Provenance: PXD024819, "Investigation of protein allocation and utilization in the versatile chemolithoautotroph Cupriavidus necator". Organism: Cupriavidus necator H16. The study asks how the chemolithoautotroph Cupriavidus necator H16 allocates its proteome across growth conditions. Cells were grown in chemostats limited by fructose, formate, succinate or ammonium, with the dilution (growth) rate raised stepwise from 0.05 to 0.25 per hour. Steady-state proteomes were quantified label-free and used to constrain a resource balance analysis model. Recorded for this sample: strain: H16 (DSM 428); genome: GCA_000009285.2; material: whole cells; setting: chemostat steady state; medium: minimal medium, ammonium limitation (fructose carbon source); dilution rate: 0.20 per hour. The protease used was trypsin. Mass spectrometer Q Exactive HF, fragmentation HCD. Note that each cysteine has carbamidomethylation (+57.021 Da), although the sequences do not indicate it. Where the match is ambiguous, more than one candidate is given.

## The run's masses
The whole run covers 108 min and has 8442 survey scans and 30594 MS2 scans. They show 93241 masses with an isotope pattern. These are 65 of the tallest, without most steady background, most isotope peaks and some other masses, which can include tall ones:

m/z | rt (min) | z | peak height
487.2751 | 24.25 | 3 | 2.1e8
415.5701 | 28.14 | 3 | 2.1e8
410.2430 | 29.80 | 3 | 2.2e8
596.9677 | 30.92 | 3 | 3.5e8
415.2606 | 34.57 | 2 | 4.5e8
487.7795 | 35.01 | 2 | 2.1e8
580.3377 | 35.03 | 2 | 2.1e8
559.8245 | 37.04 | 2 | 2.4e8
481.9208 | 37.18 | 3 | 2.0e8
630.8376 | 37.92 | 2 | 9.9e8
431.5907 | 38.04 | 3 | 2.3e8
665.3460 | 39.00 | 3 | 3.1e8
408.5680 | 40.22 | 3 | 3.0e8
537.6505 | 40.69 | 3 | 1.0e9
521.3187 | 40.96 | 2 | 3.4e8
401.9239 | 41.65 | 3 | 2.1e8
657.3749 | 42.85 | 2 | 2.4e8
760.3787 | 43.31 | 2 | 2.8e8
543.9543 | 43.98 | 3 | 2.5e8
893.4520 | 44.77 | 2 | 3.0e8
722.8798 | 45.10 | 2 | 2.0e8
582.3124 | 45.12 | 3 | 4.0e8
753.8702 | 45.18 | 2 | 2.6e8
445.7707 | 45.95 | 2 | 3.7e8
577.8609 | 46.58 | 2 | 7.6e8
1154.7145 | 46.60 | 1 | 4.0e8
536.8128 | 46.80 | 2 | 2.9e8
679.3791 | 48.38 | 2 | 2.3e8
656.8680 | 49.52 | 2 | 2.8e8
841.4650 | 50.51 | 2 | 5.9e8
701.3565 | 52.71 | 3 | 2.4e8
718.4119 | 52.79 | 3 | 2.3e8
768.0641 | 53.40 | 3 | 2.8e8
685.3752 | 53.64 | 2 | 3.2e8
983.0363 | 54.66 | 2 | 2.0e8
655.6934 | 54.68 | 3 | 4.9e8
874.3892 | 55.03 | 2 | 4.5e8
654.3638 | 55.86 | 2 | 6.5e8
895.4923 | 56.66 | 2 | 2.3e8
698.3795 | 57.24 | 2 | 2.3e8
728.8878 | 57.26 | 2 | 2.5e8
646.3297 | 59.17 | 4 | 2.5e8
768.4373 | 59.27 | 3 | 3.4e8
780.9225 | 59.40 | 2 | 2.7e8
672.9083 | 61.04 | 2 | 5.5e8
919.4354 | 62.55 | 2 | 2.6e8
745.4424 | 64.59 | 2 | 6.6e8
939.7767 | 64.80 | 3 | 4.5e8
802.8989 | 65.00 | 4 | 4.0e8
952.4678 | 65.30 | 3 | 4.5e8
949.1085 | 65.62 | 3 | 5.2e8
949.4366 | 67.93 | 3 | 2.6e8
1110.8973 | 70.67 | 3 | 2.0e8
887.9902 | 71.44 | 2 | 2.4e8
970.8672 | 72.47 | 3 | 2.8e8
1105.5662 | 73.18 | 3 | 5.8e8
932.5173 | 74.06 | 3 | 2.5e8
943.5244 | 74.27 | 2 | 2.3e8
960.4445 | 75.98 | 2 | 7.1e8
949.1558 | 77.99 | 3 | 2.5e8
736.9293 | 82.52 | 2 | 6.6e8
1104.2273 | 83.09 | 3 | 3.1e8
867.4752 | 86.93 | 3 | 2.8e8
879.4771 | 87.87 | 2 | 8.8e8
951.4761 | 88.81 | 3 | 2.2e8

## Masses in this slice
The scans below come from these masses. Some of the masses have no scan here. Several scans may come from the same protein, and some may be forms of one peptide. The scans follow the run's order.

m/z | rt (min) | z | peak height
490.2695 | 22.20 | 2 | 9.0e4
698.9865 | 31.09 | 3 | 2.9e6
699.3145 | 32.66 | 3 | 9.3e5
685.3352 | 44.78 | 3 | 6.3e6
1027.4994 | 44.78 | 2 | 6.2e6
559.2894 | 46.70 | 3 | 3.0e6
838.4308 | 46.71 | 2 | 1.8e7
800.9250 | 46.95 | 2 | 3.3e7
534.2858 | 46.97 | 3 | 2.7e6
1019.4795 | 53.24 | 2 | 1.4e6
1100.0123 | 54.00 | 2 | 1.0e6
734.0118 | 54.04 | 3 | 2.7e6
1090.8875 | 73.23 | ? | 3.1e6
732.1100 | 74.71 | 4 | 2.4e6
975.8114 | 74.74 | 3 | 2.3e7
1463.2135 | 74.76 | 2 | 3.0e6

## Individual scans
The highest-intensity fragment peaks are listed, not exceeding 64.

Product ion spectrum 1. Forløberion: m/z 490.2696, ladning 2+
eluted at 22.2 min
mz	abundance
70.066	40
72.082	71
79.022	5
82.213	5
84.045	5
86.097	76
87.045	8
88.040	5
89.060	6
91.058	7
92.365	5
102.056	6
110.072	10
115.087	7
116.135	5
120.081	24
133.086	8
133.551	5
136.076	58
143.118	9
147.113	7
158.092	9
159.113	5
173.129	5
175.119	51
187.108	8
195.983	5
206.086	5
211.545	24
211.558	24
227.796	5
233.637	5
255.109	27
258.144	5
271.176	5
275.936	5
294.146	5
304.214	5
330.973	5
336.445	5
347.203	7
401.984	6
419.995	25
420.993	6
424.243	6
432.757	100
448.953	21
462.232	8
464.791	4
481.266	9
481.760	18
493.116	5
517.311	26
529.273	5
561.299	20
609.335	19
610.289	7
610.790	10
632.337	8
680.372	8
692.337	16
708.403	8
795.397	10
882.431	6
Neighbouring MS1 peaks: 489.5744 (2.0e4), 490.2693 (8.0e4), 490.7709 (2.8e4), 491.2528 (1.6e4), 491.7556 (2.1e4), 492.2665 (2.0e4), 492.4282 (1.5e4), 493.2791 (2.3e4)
Rank 1: DRVTGYIR (0.95)
Interpreted peaks:
175.119 → y1
609.335 → y5
708.403 → y6
432.757 → y7++
529.273 → b5
692.337 → b6
158.092 → y1-NH3
271.176 → y2-NH3
424.243 → y7-NH3++
255.109 → b2-NH3
88.040 → a1
481.266 → precursor-H2O++
481.760 → precursor-NH3++
258.144 → internal VTG
72.082 → immonium V
86.097 → immonium L/I
136.076 → immonium Y
Looks chimeric with: VSYAVESAR (2+, m/z 491.25): b2 187.108, y4 462.232, y5 561.299, y6 632.337, y7 795.397, y8 882.431

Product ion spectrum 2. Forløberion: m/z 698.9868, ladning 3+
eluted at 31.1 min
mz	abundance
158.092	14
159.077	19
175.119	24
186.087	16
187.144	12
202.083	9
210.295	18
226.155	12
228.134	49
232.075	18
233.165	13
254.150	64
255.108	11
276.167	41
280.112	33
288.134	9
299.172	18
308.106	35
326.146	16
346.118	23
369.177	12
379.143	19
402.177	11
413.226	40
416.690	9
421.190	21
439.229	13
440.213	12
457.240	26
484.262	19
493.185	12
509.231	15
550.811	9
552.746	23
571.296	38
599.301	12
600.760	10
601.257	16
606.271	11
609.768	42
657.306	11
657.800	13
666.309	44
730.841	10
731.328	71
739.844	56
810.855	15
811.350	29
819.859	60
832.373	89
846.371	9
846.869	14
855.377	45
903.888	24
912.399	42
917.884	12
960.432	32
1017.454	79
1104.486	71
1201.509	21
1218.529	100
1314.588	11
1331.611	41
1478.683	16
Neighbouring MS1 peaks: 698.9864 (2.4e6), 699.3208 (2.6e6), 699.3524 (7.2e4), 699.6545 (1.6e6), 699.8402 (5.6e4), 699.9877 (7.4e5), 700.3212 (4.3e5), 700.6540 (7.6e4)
Rank 1: GTINACFLNSGQTCSAHTR (0.99)
Interpreted peaks:
175.119 → y1
276.167 → y2
413.226 → y3
484.262 → y4
571.296 → y5
731.328 → y6
832.373 → y7
416.690 → y7++
960.432 → y8
1017.454 → y9
509.231 → y9++
1104.486 → y10
552.746 → y10++
1218.529 → y11
609.768 → y11++
1331.611 → y12
666.309 → y12++
1478.683 → y13
739.844 → y13++
819.859 → y14++
855.377 → y15++
912.399 → y16++
159.077 → b2
457.240 → b5
158.092 → y1-NH3
1201.509 → y11-NH3
600.760 → y11-H2O++
601.257 → y11-NH3++
1314.588 → y12-NH3
657.306 → y12-H2O++
657.800 → y12-NH3++
730.841 → y13-H2O++
810.855 → y14-H2O++
811.350 → y14-NH3++
846.371 → y15-H2O++
846.869 → y15-NH3++
903.888 → y16-NH3++
254.150 → b3-H2O
369.177 → b4-NH3
439.229 → b5-H2O
440.213 → b5-NH3
186.087 → internal NA
202.083 → internal NS
228.134 → internal IN
232.075 → internal AC
280.112 → internal CF-CO
299.172 → internal INA
308.106 → internal CF
346.118 → internal NAC
379.143 → internal ACF
421.190 → internal CFL
493.185 → internal NACF

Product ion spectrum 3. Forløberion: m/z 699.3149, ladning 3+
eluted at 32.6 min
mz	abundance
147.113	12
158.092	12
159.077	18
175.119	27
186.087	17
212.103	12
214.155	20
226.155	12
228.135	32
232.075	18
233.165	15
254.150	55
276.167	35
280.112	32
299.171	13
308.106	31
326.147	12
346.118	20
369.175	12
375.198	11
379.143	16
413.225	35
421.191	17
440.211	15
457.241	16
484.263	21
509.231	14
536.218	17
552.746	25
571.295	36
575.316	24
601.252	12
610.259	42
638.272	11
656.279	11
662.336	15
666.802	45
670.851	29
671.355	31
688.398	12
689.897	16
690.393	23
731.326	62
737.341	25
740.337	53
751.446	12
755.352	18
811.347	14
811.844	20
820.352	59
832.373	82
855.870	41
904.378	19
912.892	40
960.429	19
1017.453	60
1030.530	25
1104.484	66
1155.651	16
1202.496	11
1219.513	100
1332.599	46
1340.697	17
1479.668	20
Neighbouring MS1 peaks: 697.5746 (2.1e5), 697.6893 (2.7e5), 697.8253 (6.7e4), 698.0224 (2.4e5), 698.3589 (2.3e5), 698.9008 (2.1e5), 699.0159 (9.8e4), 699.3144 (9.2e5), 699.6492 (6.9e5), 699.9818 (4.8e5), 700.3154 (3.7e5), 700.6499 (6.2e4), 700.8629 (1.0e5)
Relative to scan 2, this peptide measures about 0.98 Da heavier. The peaks in common include scan 2's y5, y6, y7, y8, y9, y9++, y10 and y10++. Moved by the same mass, divided by the ion's charge: scan 2's y11 to 1219.513, y11++ to 610.259, y12 to 1332.599, y12++ to 666.802, y13 to 1479.668.
Rank 1: GTINACFLN(+0.98)SGQTCSAHTR (0.99)
Interpreted peaks:
175.119 → y1
276.167 → y2
413.225 → y3
484.263 → y4
571.295 → y5
731.326 → y6
832.373 → y7
960.429 → y8
1017.453 → y9
509.231 → y9++
1104.484 → y10
552.746 → y10++
1219.513 → y11
610.259 → y11++
1332.599 → y12
666.802 → y12++
1479.668 → y13
740.337 → y13++
820.352 → y14++
855.870 → y15++
912.892 → y16++
159.077 → b2
457.241 → b5
158.092 → y1-NH3
1202.496 → y11-NH3
601.252 → y11-H2O++
811.347 → y14-H2O++
811.844 → y14-NH3++
904.378 → y16-NH3++
254.150 → b3-H2O
369.175 → b4-NH3
440.211 → b5-NH3
186.087 → internal NA
228.135 → internal IN
232.075 → internal AC
280.112 → internal CF-CO
299.171 → internal INA
308.106 → internal CF
346.118 → internal NAC
379.143 → internal ACF
421.191 → internal CFL
536.218 → internal CFLN(+0.98)

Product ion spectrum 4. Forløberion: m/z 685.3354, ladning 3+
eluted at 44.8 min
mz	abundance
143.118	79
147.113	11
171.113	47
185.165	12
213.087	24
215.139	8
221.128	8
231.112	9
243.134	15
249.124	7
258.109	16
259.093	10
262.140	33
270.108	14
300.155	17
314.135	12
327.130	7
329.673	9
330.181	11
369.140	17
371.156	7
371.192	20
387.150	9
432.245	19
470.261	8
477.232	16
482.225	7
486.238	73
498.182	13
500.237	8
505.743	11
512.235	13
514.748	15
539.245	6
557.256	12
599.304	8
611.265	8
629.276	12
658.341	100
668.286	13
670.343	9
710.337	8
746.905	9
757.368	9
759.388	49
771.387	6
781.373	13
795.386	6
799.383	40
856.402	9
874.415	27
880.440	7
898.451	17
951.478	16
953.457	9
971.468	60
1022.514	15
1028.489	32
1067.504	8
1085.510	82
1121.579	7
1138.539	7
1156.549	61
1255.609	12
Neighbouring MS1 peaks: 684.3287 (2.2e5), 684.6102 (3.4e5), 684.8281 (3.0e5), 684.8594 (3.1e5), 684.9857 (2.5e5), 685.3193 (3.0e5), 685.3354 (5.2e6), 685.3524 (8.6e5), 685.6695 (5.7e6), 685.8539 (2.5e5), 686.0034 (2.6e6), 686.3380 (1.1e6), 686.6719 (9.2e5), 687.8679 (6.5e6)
Rank 1: GLEEGAELVAGGPDTPEGLDK (0.98)
Interpreted peaks:
147.113 → y1
262.140 → y2
432.245 → y4
658.341 → y6
329.673 → y6++
759.388 → y7
874.415 → y8
971.468 → y9
486.238 → y9++
1028.489 → y10
514.748 → y10++
1085.510 → y11
1156.549 → y12
1255.609 → y13
171.113 → b2
300.155 → b3
557.256 → b6
799.383 → b8
898.451 → b9
371.192 → y7-H2O++
856.402 → y8-H2O
953.457 → y9-H2O
477.232 → y9-H2O++
505.743 → y10-H2O++
1067.504 → y11-H2O
1138.539 → y12-H2O
539.245 → b6-H2O
668.286 → b7-H2O
781.373 → b8-H2O
880.440 → b9-H2O
951.478 → b10-H2O
143.118 → a2
771.387 → a8
213.087 → internal PD
215.139 → internal LE-CO
243.134 → internal LE
258.109 → internal EGA
259.093 → internal EE
270.108 → internal GPD
314.135 → internal PDT
327.130 → internal GGPD
371.156 → internal GPDT
387.150 → internal EEGA
512.235 → internal PEGLD

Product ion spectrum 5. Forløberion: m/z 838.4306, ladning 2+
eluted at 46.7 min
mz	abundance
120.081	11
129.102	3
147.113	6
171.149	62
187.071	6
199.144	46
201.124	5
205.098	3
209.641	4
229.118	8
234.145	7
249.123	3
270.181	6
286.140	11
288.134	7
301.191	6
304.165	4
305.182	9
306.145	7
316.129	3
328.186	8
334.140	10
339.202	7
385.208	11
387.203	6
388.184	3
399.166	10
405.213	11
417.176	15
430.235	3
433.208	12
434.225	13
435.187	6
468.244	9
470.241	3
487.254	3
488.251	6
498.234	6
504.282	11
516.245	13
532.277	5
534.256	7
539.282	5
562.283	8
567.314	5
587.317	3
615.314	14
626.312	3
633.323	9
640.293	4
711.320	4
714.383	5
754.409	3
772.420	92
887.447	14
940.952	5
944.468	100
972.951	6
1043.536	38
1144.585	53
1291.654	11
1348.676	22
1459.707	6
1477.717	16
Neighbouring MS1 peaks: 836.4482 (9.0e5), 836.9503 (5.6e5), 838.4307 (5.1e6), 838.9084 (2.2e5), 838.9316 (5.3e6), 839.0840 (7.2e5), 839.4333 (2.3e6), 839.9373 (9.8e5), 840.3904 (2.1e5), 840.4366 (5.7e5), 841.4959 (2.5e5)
Rank 1: VVEGFTVGDPLQEASK (0.99)
Interpreted peaks:
147.113 → y1
234.145 → y2
305.182 → y3
434.225 → y4
562.283 → y5
772.420 → y7
887.447 → y8
944.468 → y9
1043.536 → y10
1144.585 → y11
1291.654 → y12
1348.676 → y13
1477.717 → y14
199.144 → b2
328.186 → b3
385.208 → b4
532.277 → b5
633.323 → b6
129.102 → y1-H2O
754.409 → y7-H2O
1459.707 → y14-H2O
615.314 → b6-H2O
714.383 → b7-H2O
171.149 → a2
504.282 → a5
187.071 → internal EG
201.124 → internal TV
205.098 → internal GF
229.118 → internal VE
249.123 → internal FT
286.140 → internal VEG
288.134 → internal GFT-H2O
306.145 → internal GFT
316.129 → internal EGF-H2O
334.140 → internal EGF
339.202 → internal PLQ
405.213 → internal GFTV
433.208 → internal VEGF
435.187 → internal EGFT
468.244 → internal PLQE
539.282 → internal PLQEA
626.312 → internal PLQEAS
120.081 → immonium F

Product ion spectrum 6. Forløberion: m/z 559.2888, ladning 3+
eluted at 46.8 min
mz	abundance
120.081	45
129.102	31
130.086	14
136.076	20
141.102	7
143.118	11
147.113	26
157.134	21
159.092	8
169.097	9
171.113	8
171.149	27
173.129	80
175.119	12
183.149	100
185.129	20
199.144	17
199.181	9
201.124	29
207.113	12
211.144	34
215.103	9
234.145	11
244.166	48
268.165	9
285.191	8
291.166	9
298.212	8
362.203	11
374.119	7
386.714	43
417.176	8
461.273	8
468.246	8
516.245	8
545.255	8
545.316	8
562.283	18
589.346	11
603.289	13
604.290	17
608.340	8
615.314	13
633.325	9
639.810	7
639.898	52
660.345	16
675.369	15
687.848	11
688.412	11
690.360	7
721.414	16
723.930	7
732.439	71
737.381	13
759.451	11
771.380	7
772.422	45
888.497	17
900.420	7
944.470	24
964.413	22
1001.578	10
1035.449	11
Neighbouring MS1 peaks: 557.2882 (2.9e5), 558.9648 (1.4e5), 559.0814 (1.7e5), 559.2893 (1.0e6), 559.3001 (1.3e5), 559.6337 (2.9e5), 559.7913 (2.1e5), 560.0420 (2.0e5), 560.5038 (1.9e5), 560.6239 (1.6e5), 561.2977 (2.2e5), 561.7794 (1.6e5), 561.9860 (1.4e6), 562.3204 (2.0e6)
Same neutral mass as scan 5, at another charge and at about the same time. Shared peaks include that scan's b2, b6, y1, y2, y5, y7 and y9.
Rank 1: VVEGFTVGDPLQEASK (0.99)
Interpreted peaks:
147.113 → y1
234.145 → y2
562.283 → y5
675.369 → y6
772.422 → y7
386.714 → y7++
944.470 → y9
199.144 → b2
633.325 → b6
129.102 → y1-H2O
130.086 → y1-NH3
545.255 → y5-NH3
615.314 → b6-H2O
171.149 → a2
468.246 → internal PLQE
120.081 → immonium F
Looks chimeric with: TVVDEELEAVWAGKK (3+, m/z 558.63): b2 201.124, y5 589.346, y6 688.412, y7 759.451, y8 888.497, y9 1001.578

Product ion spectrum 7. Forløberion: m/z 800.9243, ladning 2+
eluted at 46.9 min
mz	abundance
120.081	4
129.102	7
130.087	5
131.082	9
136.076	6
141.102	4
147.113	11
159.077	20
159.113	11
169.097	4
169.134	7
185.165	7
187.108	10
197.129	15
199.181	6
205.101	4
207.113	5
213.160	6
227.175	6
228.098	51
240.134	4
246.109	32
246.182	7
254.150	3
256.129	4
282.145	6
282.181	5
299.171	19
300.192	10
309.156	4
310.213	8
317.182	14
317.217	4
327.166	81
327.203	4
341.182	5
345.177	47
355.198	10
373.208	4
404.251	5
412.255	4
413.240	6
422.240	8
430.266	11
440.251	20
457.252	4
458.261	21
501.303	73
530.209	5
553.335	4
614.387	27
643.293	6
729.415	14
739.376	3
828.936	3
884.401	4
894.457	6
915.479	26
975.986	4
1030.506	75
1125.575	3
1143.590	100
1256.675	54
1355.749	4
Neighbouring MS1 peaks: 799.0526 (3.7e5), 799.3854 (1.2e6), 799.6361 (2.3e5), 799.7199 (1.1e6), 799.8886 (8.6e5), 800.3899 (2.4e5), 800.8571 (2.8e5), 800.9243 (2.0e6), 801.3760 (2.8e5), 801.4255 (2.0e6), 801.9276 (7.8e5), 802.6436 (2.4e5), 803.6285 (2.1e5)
Rank 1: SASVILDDADLPSAVK (0.99)
Interpreted peaks:
147.113 → y1
246.182 → y2
317.217 → y3
404.251 → y4
501.303 → y5
614.387 → y6
729.415 → y7
915.479 → y9
1030.506 → y10
1143.590 → y11
1256.675 → y12
1355.749 → y13
159.077 → b2
246.109 → b3
345.177 → b4
458.261 → b5
129.102 → y1-H2O
130.087 → y1-NH3
300.192 → y3-NH3
1125.575 → y11-H2O
228.098 → b3-H2O
327.166 → b4-H2O
440.251 → b5-H2O
553.335 → b6-H2O
131.082 → a2
317.182 → a4
430.266 → a5
159.113 → internal SV-CO
169.097 → internal SV-H2O
185.165 → internal VI-CO
187.108 → internal SV
199.181 → internal IL-CO
213.160 → internal VI
227.175 → internal IL
256.129 → internal PSA
355.198 → internal PSAV

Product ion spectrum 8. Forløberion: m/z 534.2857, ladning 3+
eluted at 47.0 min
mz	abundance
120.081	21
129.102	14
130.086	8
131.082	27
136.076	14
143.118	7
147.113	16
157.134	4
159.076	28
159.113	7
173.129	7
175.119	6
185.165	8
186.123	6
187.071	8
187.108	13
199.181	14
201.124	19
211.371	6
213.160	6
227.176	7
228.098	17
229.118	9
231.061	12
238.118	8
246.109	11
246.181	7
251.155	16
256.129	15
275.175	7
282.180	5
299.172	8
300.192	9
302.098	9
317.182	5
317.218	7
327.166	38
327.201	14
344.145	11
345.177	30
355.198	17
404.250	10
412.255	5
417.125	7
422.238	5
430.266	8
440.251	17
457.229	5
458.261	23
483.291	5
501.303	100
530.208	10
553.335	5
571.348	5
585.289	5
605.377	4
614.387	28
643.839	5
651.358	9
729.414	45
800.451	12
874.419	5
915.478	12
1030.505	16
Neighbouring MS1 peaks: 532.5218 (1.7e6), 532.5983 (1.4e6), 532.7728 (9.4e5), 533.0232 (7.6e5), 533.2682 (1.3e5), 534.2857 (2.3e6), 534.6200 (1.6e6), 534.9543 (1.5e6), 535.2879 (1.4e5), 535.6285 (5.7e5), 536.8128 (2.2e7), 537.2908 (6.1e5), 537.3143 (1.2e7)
Same neutral mass as scan 7, at another charge and at about the same time. Recurring here: that scan's y2, y3, y4, y5, y6, y7, y9 and y10.
Rank 1: SASVILDDADLPSAVK (0.99)
Interpreted peaks:
147.113 → y1
246.181 → y2
317.218 → y3
159.113 → y3++
404.250 → y4
501.303 → y5
251.155 → y5++
614.387 → y6
729.414 → y7
800.451 → y8
915.478 → y9
1030.505 → y10
159.076 → b2
246.109 → b3
345.177 → b4
458.261 → b5
571.348 → b6
129.102 → y1-H2O
130.086 → y1-NH3
300.192 → y3-NH3
483.291 → y5-H2O
228.098 → b3-H2O
327.166 → b4-H2O
440.251 → b5-H2O
553.335 → b6-H2O
131.082 → a2
317.182 → a4
430.266 → a5
185.165 → internal VI-CO
187.071 → internal DA
187.108 → internal SV
199.181 → internal IL-CO
201.124 → internal LD-CO
213.160 → internal VI
227.176 → internal IL
229.118 → internal LD
231.061 → internal DD
238.118 → internal PSA-H2O
256.129 → internal PSA
302.098 → internal DDA
344.145 → internal LDD
355.198 → internal PSAV
417.125 → internal DDAD
457.229 → internal ILDD

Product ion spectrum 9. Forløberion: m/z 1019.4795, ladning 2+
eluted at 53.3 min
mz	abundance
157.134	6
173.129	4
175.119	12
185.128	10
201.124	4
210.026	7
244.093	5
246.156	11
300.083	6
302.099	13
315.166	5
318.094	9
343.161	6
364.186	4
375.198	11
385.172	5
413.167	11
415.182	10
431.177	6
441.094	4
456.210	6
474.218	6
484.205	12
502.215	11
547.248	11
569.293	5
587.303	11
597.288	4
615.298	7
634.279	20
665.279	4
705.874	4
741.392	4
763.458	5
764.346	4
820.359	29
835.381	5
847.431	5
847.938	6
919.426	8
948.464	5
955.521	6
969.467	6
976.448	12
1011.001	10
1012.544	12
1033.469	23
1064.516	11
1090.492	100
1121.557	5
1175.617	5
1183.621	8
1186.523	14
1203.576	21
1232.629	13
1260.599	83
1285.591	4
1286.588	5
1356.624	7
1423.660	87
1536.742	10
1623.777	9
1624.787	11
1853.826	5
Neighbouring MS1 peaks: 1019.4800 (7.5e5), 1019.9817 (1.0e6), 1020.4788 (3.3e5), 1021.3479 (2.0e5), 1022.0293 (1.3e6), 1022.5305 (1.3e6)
Rank 1: IAN(+0.98)DSIYGLGGGVWSGDEAR (0.95)
Interpreted peaks:
175.119 → y1
246.156 → y2
375.198 → y3
547.248 → y5
634.279 → y6
820.359 → y7
919.426 → y8
976.448 → y9
1033.469 → y10
1090.492 → y11
1203.576 → y12
1260.599 → y13
1423.660 → y14
1536.742 → y15
1623.777 → y16
1853.826 → y18
185.128 → b2
415.182 → b4
502.215 → b5
615.298 → b6
835.381 → b8
948.464 → b9
484.205 → b5-H2O
597.288 → b6-H2O
157.134 → a2
474.218 → a5
587.303 → a6
173.129 → internal SI-CO
201.124 → internal SI
300.083 → internal N(+0.98)DS-H2O
302.099 → internal AN(+0.98)D
318.094 → internal N(+0.98)DS
364.186 → internal SIY
431.177 → internal N(+0.98)DSI
1624.787 → y16 13C

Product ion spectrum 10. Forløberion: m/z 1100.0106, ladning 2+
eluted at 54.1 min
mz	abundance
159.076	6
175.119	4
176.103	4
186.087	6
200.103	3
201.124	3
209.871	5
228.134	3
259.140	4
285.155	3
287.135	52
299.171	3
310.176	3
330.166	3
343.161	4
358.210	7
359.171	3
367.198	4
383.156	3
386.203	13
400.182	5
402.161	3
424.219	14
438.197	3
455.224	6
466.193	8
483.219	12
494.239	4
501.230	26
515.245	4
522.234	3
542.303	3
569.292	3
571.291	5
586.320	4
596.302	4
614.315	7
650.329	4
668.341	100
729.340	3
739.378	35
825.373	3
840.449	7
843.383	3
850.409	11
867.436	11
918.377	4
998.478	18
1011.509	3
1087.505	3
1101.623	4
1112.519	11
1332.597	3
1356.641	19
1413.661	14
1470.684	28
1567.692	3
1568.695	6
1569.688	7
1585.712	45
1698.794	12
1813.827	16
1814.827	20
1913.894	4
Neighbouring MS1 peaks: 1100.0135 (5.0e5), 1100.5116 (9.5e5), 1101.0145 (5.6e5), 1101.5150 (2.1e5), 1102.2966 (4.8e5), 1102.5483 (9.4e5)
Rank 1: TGQVDIN(+0.98)GGPFNMQAPFGGYK (0.99)
Interpreted peaks:
310.176 → y2
367.198 → y3
424.219 → y4
571.291 → y5
668.341 → y6
739.378 → y7
867.436 → y8
998.478 → y9
1112.519 → y10
1356.641 → y12
1413.661 → y13
1470.684 → y14
1585.712 → y15
1698.794 → y16
1813.827 → y17
159.076 → b2
287.135 → b3
386.203 → b4
501.230 → b5
614.315 → b6
729.340 → b7
843.383 → b9
1087.505 → b11
1332.597 → b13
850.409 → y8-NH3
1568.695 → y15-NH3
483.219 → b5-H2O
596.302 → b6-H2O
825.373 → b9-H2O
1814.827 → b18-H2O
259.140 → a3
358.210 → a4
586.320 → a6
186.087 → internal GQ
200.103 → internal QA
228.134 → internal QV
285.155 → internal GQV
343.161 → internal QVD
359.171 → internal PFN
400.182 → internal GQVD
522.234 → internal PFGGY
1569.688 → y15-NH3 13C

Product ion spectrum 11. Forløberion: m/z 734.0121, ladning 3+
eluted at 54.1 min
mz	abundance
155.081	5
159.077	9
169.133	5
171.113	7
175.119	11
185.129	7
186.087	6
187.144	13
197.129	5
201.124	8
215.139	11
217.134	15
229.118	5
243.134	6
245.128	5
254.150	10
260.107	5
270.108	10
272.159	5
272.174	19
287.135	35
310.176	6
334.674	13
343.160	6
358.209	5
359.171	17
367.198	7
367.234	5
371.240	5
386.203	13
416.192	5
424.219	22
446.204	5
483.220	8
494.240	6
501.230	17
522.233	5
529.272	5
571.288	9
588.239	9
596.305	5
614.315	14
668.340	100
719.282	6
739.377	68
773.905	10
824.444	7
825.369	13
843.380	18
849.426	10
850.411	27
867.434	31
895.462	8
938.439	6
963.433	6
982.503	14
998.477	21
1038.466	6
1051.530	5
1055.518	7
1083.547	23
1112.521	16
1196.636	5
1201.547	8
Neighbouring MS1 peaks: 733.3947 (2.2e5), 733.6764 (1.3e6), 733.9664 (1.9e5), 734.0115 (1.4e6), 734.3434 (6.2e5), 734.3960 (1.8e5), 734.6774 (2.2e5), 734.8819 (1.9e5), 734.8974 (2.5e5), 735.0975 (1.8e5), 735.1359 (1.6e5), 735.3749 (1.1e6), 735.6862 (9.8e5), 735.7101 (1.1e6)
Rank 1: TGQVDIN(+0.98)GGPFNMQAPFGGYK with an M+1 precursor (0.90)
Interpreted peaks:
310.176 → y2
367.198 → y3
424.219 → y4
571.288 → y5
668.340 → y6
334.674 → y6++
739.377 → y7
867.434 → y8
998.477 → y9
1112.521 → y10
159.077 → b2
287.135 → b3
386.203 → b4
501.230 → b5
614.315 → b6
843.380 → b9
1201.547 → b12
850.411 → y8-NH3
270.108 → b3-NH3
483.220 → b5-H2O
596.305 → b6-H2O
825.369 → b9-H2O
358.209 → a4
155.081 → internal GP
186.087 → internal GQ
201.124 → internal DI-CO
217.134 → internal PF-CO
229.118 → internal DI
245.128 → internal PF
260.107 → internal MQ
343.160 → internal QVD
359.171 → internal PFN
416.192 → internal GPFN
522.233 → internal PFGGY

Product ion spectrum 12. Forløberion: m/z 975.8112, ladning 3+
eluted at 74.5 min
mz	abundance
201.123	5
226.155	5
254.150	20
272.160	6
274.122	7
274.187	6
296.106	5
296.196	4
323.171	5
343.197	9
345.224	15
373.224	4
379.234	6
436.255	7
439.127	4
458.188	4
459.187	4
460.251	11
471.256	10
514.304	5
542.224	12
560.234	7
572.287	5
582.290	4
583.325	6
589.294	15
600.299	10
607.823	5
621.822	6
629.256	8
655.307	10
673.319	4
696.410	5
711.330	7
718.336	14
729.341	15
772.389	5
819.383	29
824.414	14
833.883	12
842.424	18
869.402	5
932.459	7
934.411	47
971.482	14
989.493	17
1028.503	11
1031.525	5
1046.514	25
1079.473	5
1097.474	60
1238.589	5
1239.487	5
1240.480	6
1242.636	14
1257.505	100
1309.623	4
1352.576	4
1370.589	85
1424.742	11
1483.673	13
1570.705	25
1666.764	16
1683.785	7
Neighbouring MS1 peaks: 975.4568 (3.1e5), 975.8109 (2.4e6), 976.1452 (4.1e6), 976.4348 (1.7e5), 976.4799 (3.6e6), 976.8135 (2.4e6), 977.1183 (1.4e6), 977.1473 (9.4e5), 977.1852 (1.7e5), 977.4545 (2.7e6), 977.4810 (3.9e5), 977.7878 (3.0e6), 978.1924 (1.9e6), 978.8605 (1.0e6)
Rank 1: ATVAQEEIFGPVLSIICYDTEEDAVR (0.99)
Interpreted peaks:
274.187 → y2
345.224 → y3
460.251 → y4
589.294 → y5
718.336 → y6
819.383 → y7
934.411 → y8
1097.474 → y9
1257.505 → y10
629.256 → y10++
1370.589 → y11
1483.673 → y12
1570.705 → y13
1683.785 → y14
272.160 → b3
343.197 → b4
471.256 → b5
600.299 → b6
729.341 → b7
842.424 → b8
989.493 → b9
1046.514 → b10
1242.636 → b12
1079.473 → y9-H2O
1239.487 → y10-H2O
1240.480 → y10-NH3
1352.576 → y11-H2O
1666.764 → y14-NH3
833.883 → y14-NH3++
254.150 → b3-H2O
582.290 → b6-H2O
711.330 → b7-H2O
824.414 → b8-H2O
971.482 → b9-H2O
1028.503 → b10-H2O
1424.742 → b14-H2O
201.123 → internal TV
274.122 → internal IC
439.127 → internal CYD
458.188 → internal AQEE

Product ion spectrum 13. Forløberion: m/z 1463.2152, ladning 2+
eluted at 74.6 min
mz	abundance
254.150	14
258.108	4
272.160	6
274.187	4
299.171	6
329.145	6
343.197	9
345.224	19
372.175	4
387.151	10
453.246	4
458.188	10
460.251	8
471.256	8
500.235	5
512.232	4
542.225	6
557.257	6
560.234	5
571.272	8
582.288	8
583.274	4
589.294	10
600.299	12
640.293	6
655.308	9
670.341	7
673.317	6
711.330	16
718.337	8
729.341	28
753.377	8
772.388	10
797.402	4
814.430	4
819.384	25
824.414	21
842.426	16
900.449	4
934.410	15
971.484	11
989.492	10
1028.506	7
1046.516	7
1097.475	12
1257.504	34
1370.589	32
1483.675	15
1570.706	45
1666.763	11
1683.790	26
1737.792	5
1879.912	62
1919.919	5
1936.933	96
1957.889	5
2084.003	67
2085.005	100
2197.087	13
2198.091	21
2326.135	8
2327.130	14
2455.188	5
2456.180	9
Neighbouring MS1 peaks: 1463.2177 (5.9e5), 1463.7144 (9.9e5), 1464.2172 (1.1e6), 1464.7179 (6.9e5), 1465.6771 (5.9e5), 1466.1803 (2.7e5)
Same neutral mass as scan 12, in a different charge state and at about the same time. The peaks in common include that scan's y7, y8, y9, y10, y11, y12, y13 and y14.
Rank 1: ATVAQEEIFGPVLSIICYDTEEDAVR (0.99)
Interpreted peaks:
274.187 → y2
345.224 → y3
460.251 → y4
589.294 → y5
718.337 → y6
819.384 → y7
934.410 → y8
1097.475 → y9
1257.504 → y10
1370.589 → y11
1483.675 → y12
1570.706 → y13
1683.790 → y14
1879.912 → y16
1936.933 → y17
2084.003 → y18
2197.087 → y19
2326.135 → y20
2455.188 → y21
272.160 → b3
343.197 → b4
471.256 → b5
600.299 → b6
729.341 → b7
842.426 → b8
989.492 → b9
1046.516 → b10
1666.763 → y14-NH3
1919.919 → y17-NH3
254.150 → b3-H2O
453.246 → b5-H2O
582.288 → b6-H2O
583.274 → b6-NH3
711.330 → b7-H2O
824.414 → b8-H2O
971.484 → b9-H2O
1028.506 → b10-H2O
814.430 → a8
258.108 → internal QE
299.171 → internal VAQ
329.145 → internal AQE
372.175 → internal EEI
387.151 → internal QEE
458.188 → internal AQEE
500.235 → internal QEEI
2085.005 → y18 13C
2198.091 → y19 13C
2327.130 → y20 13C
2456.180 → y21 13C

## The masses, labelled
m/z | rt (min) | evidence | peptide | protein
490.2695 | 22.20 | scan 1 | DRVTGYIR | Aldehyde dehydrogenase family protein (Q0KAF1)
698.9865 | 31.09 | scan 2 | GTINACFLNSGQTCSAHTR | Aldehyde dehydrogenase family protein (Q0KAF1)
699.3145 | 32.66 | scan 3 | GTINACFLN(+0.98)SGQTCSAHTR | Aldehyde dehydrogenase family protein (Q0KAF1)
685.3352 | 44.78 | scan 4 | GLEEGAELVAGGPDTPEGLDK | Aldehyde dehydrogenase family protein (Q0KAF1)
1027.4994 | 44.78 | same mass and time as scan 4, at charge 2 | GLEEGAELVAGGPDTPEGLDK | Aldehyde dehydrogenase family protein (Q0KAF1)
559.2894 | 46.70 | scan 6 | VVEGFTVGDPLQEASK | Aldehyde dehydrogenase family protein (Q0KAF1)
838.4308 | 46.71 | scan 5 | VVEGFTVGDPLQEASK | Aldehyde dehydrogenase family protein (Q0KAF1)
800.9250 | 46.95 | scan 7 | SASVILDDADLPSAVK | Aldehyde dehydrogenase family protein (Q0KAF1)
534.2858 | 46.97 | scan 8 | SASVILDDADLPSAVK | Aldehyde dehydrogenase family protein (Q0KAF1)
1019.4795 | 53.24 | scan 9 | IAN(+0.98)DSIYGLGGGVWSGDEAR | Aldehyde dehydrogenase family protein (Q0KAF1)
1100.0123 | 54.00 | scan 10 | TGQVDIN(+0.98)GGPFNMQAPFGGYK | Aldehyde dehydrogenase family protein (Q0KAF1)
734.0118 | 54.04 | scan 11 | TGQVDIN(+0.98)GGPFNMQAPFGGYK with an M+1 precursor | Aldehyde dehydrogenase family protein (Q0KAF1)
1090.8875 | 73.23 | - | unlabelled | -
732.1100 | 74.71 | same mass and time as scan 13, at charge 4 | ATVAQEEIFGPVLSIICYDTEEDAVR | Aldehyde dehydrogenase family protein (Q0KAF1)
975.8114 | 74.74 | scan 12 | ATVAQEEIFGPVLSIICYDTEEDAVR | Aldehyde dehydrogenase family protein (Q0KAF1)
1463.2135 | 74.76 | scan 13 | ATVAQEEIFGPVLSIICYDTEEDAVR | Aldehyde dehydrogenase family protein (Q0KAF1)

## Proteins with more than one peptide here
- Scans 1, 2, 3, 4, 5, 6, 7, 8, 9, 10, 11, 12 and 13: 8 peptides of Aldehyde dehydrogenase family protein (H16_A1919, Q0KAF1). These scans cover residues 250-284, 302-317, 328-335, 337-357, 373-418 and 428-448 of its 477 residues.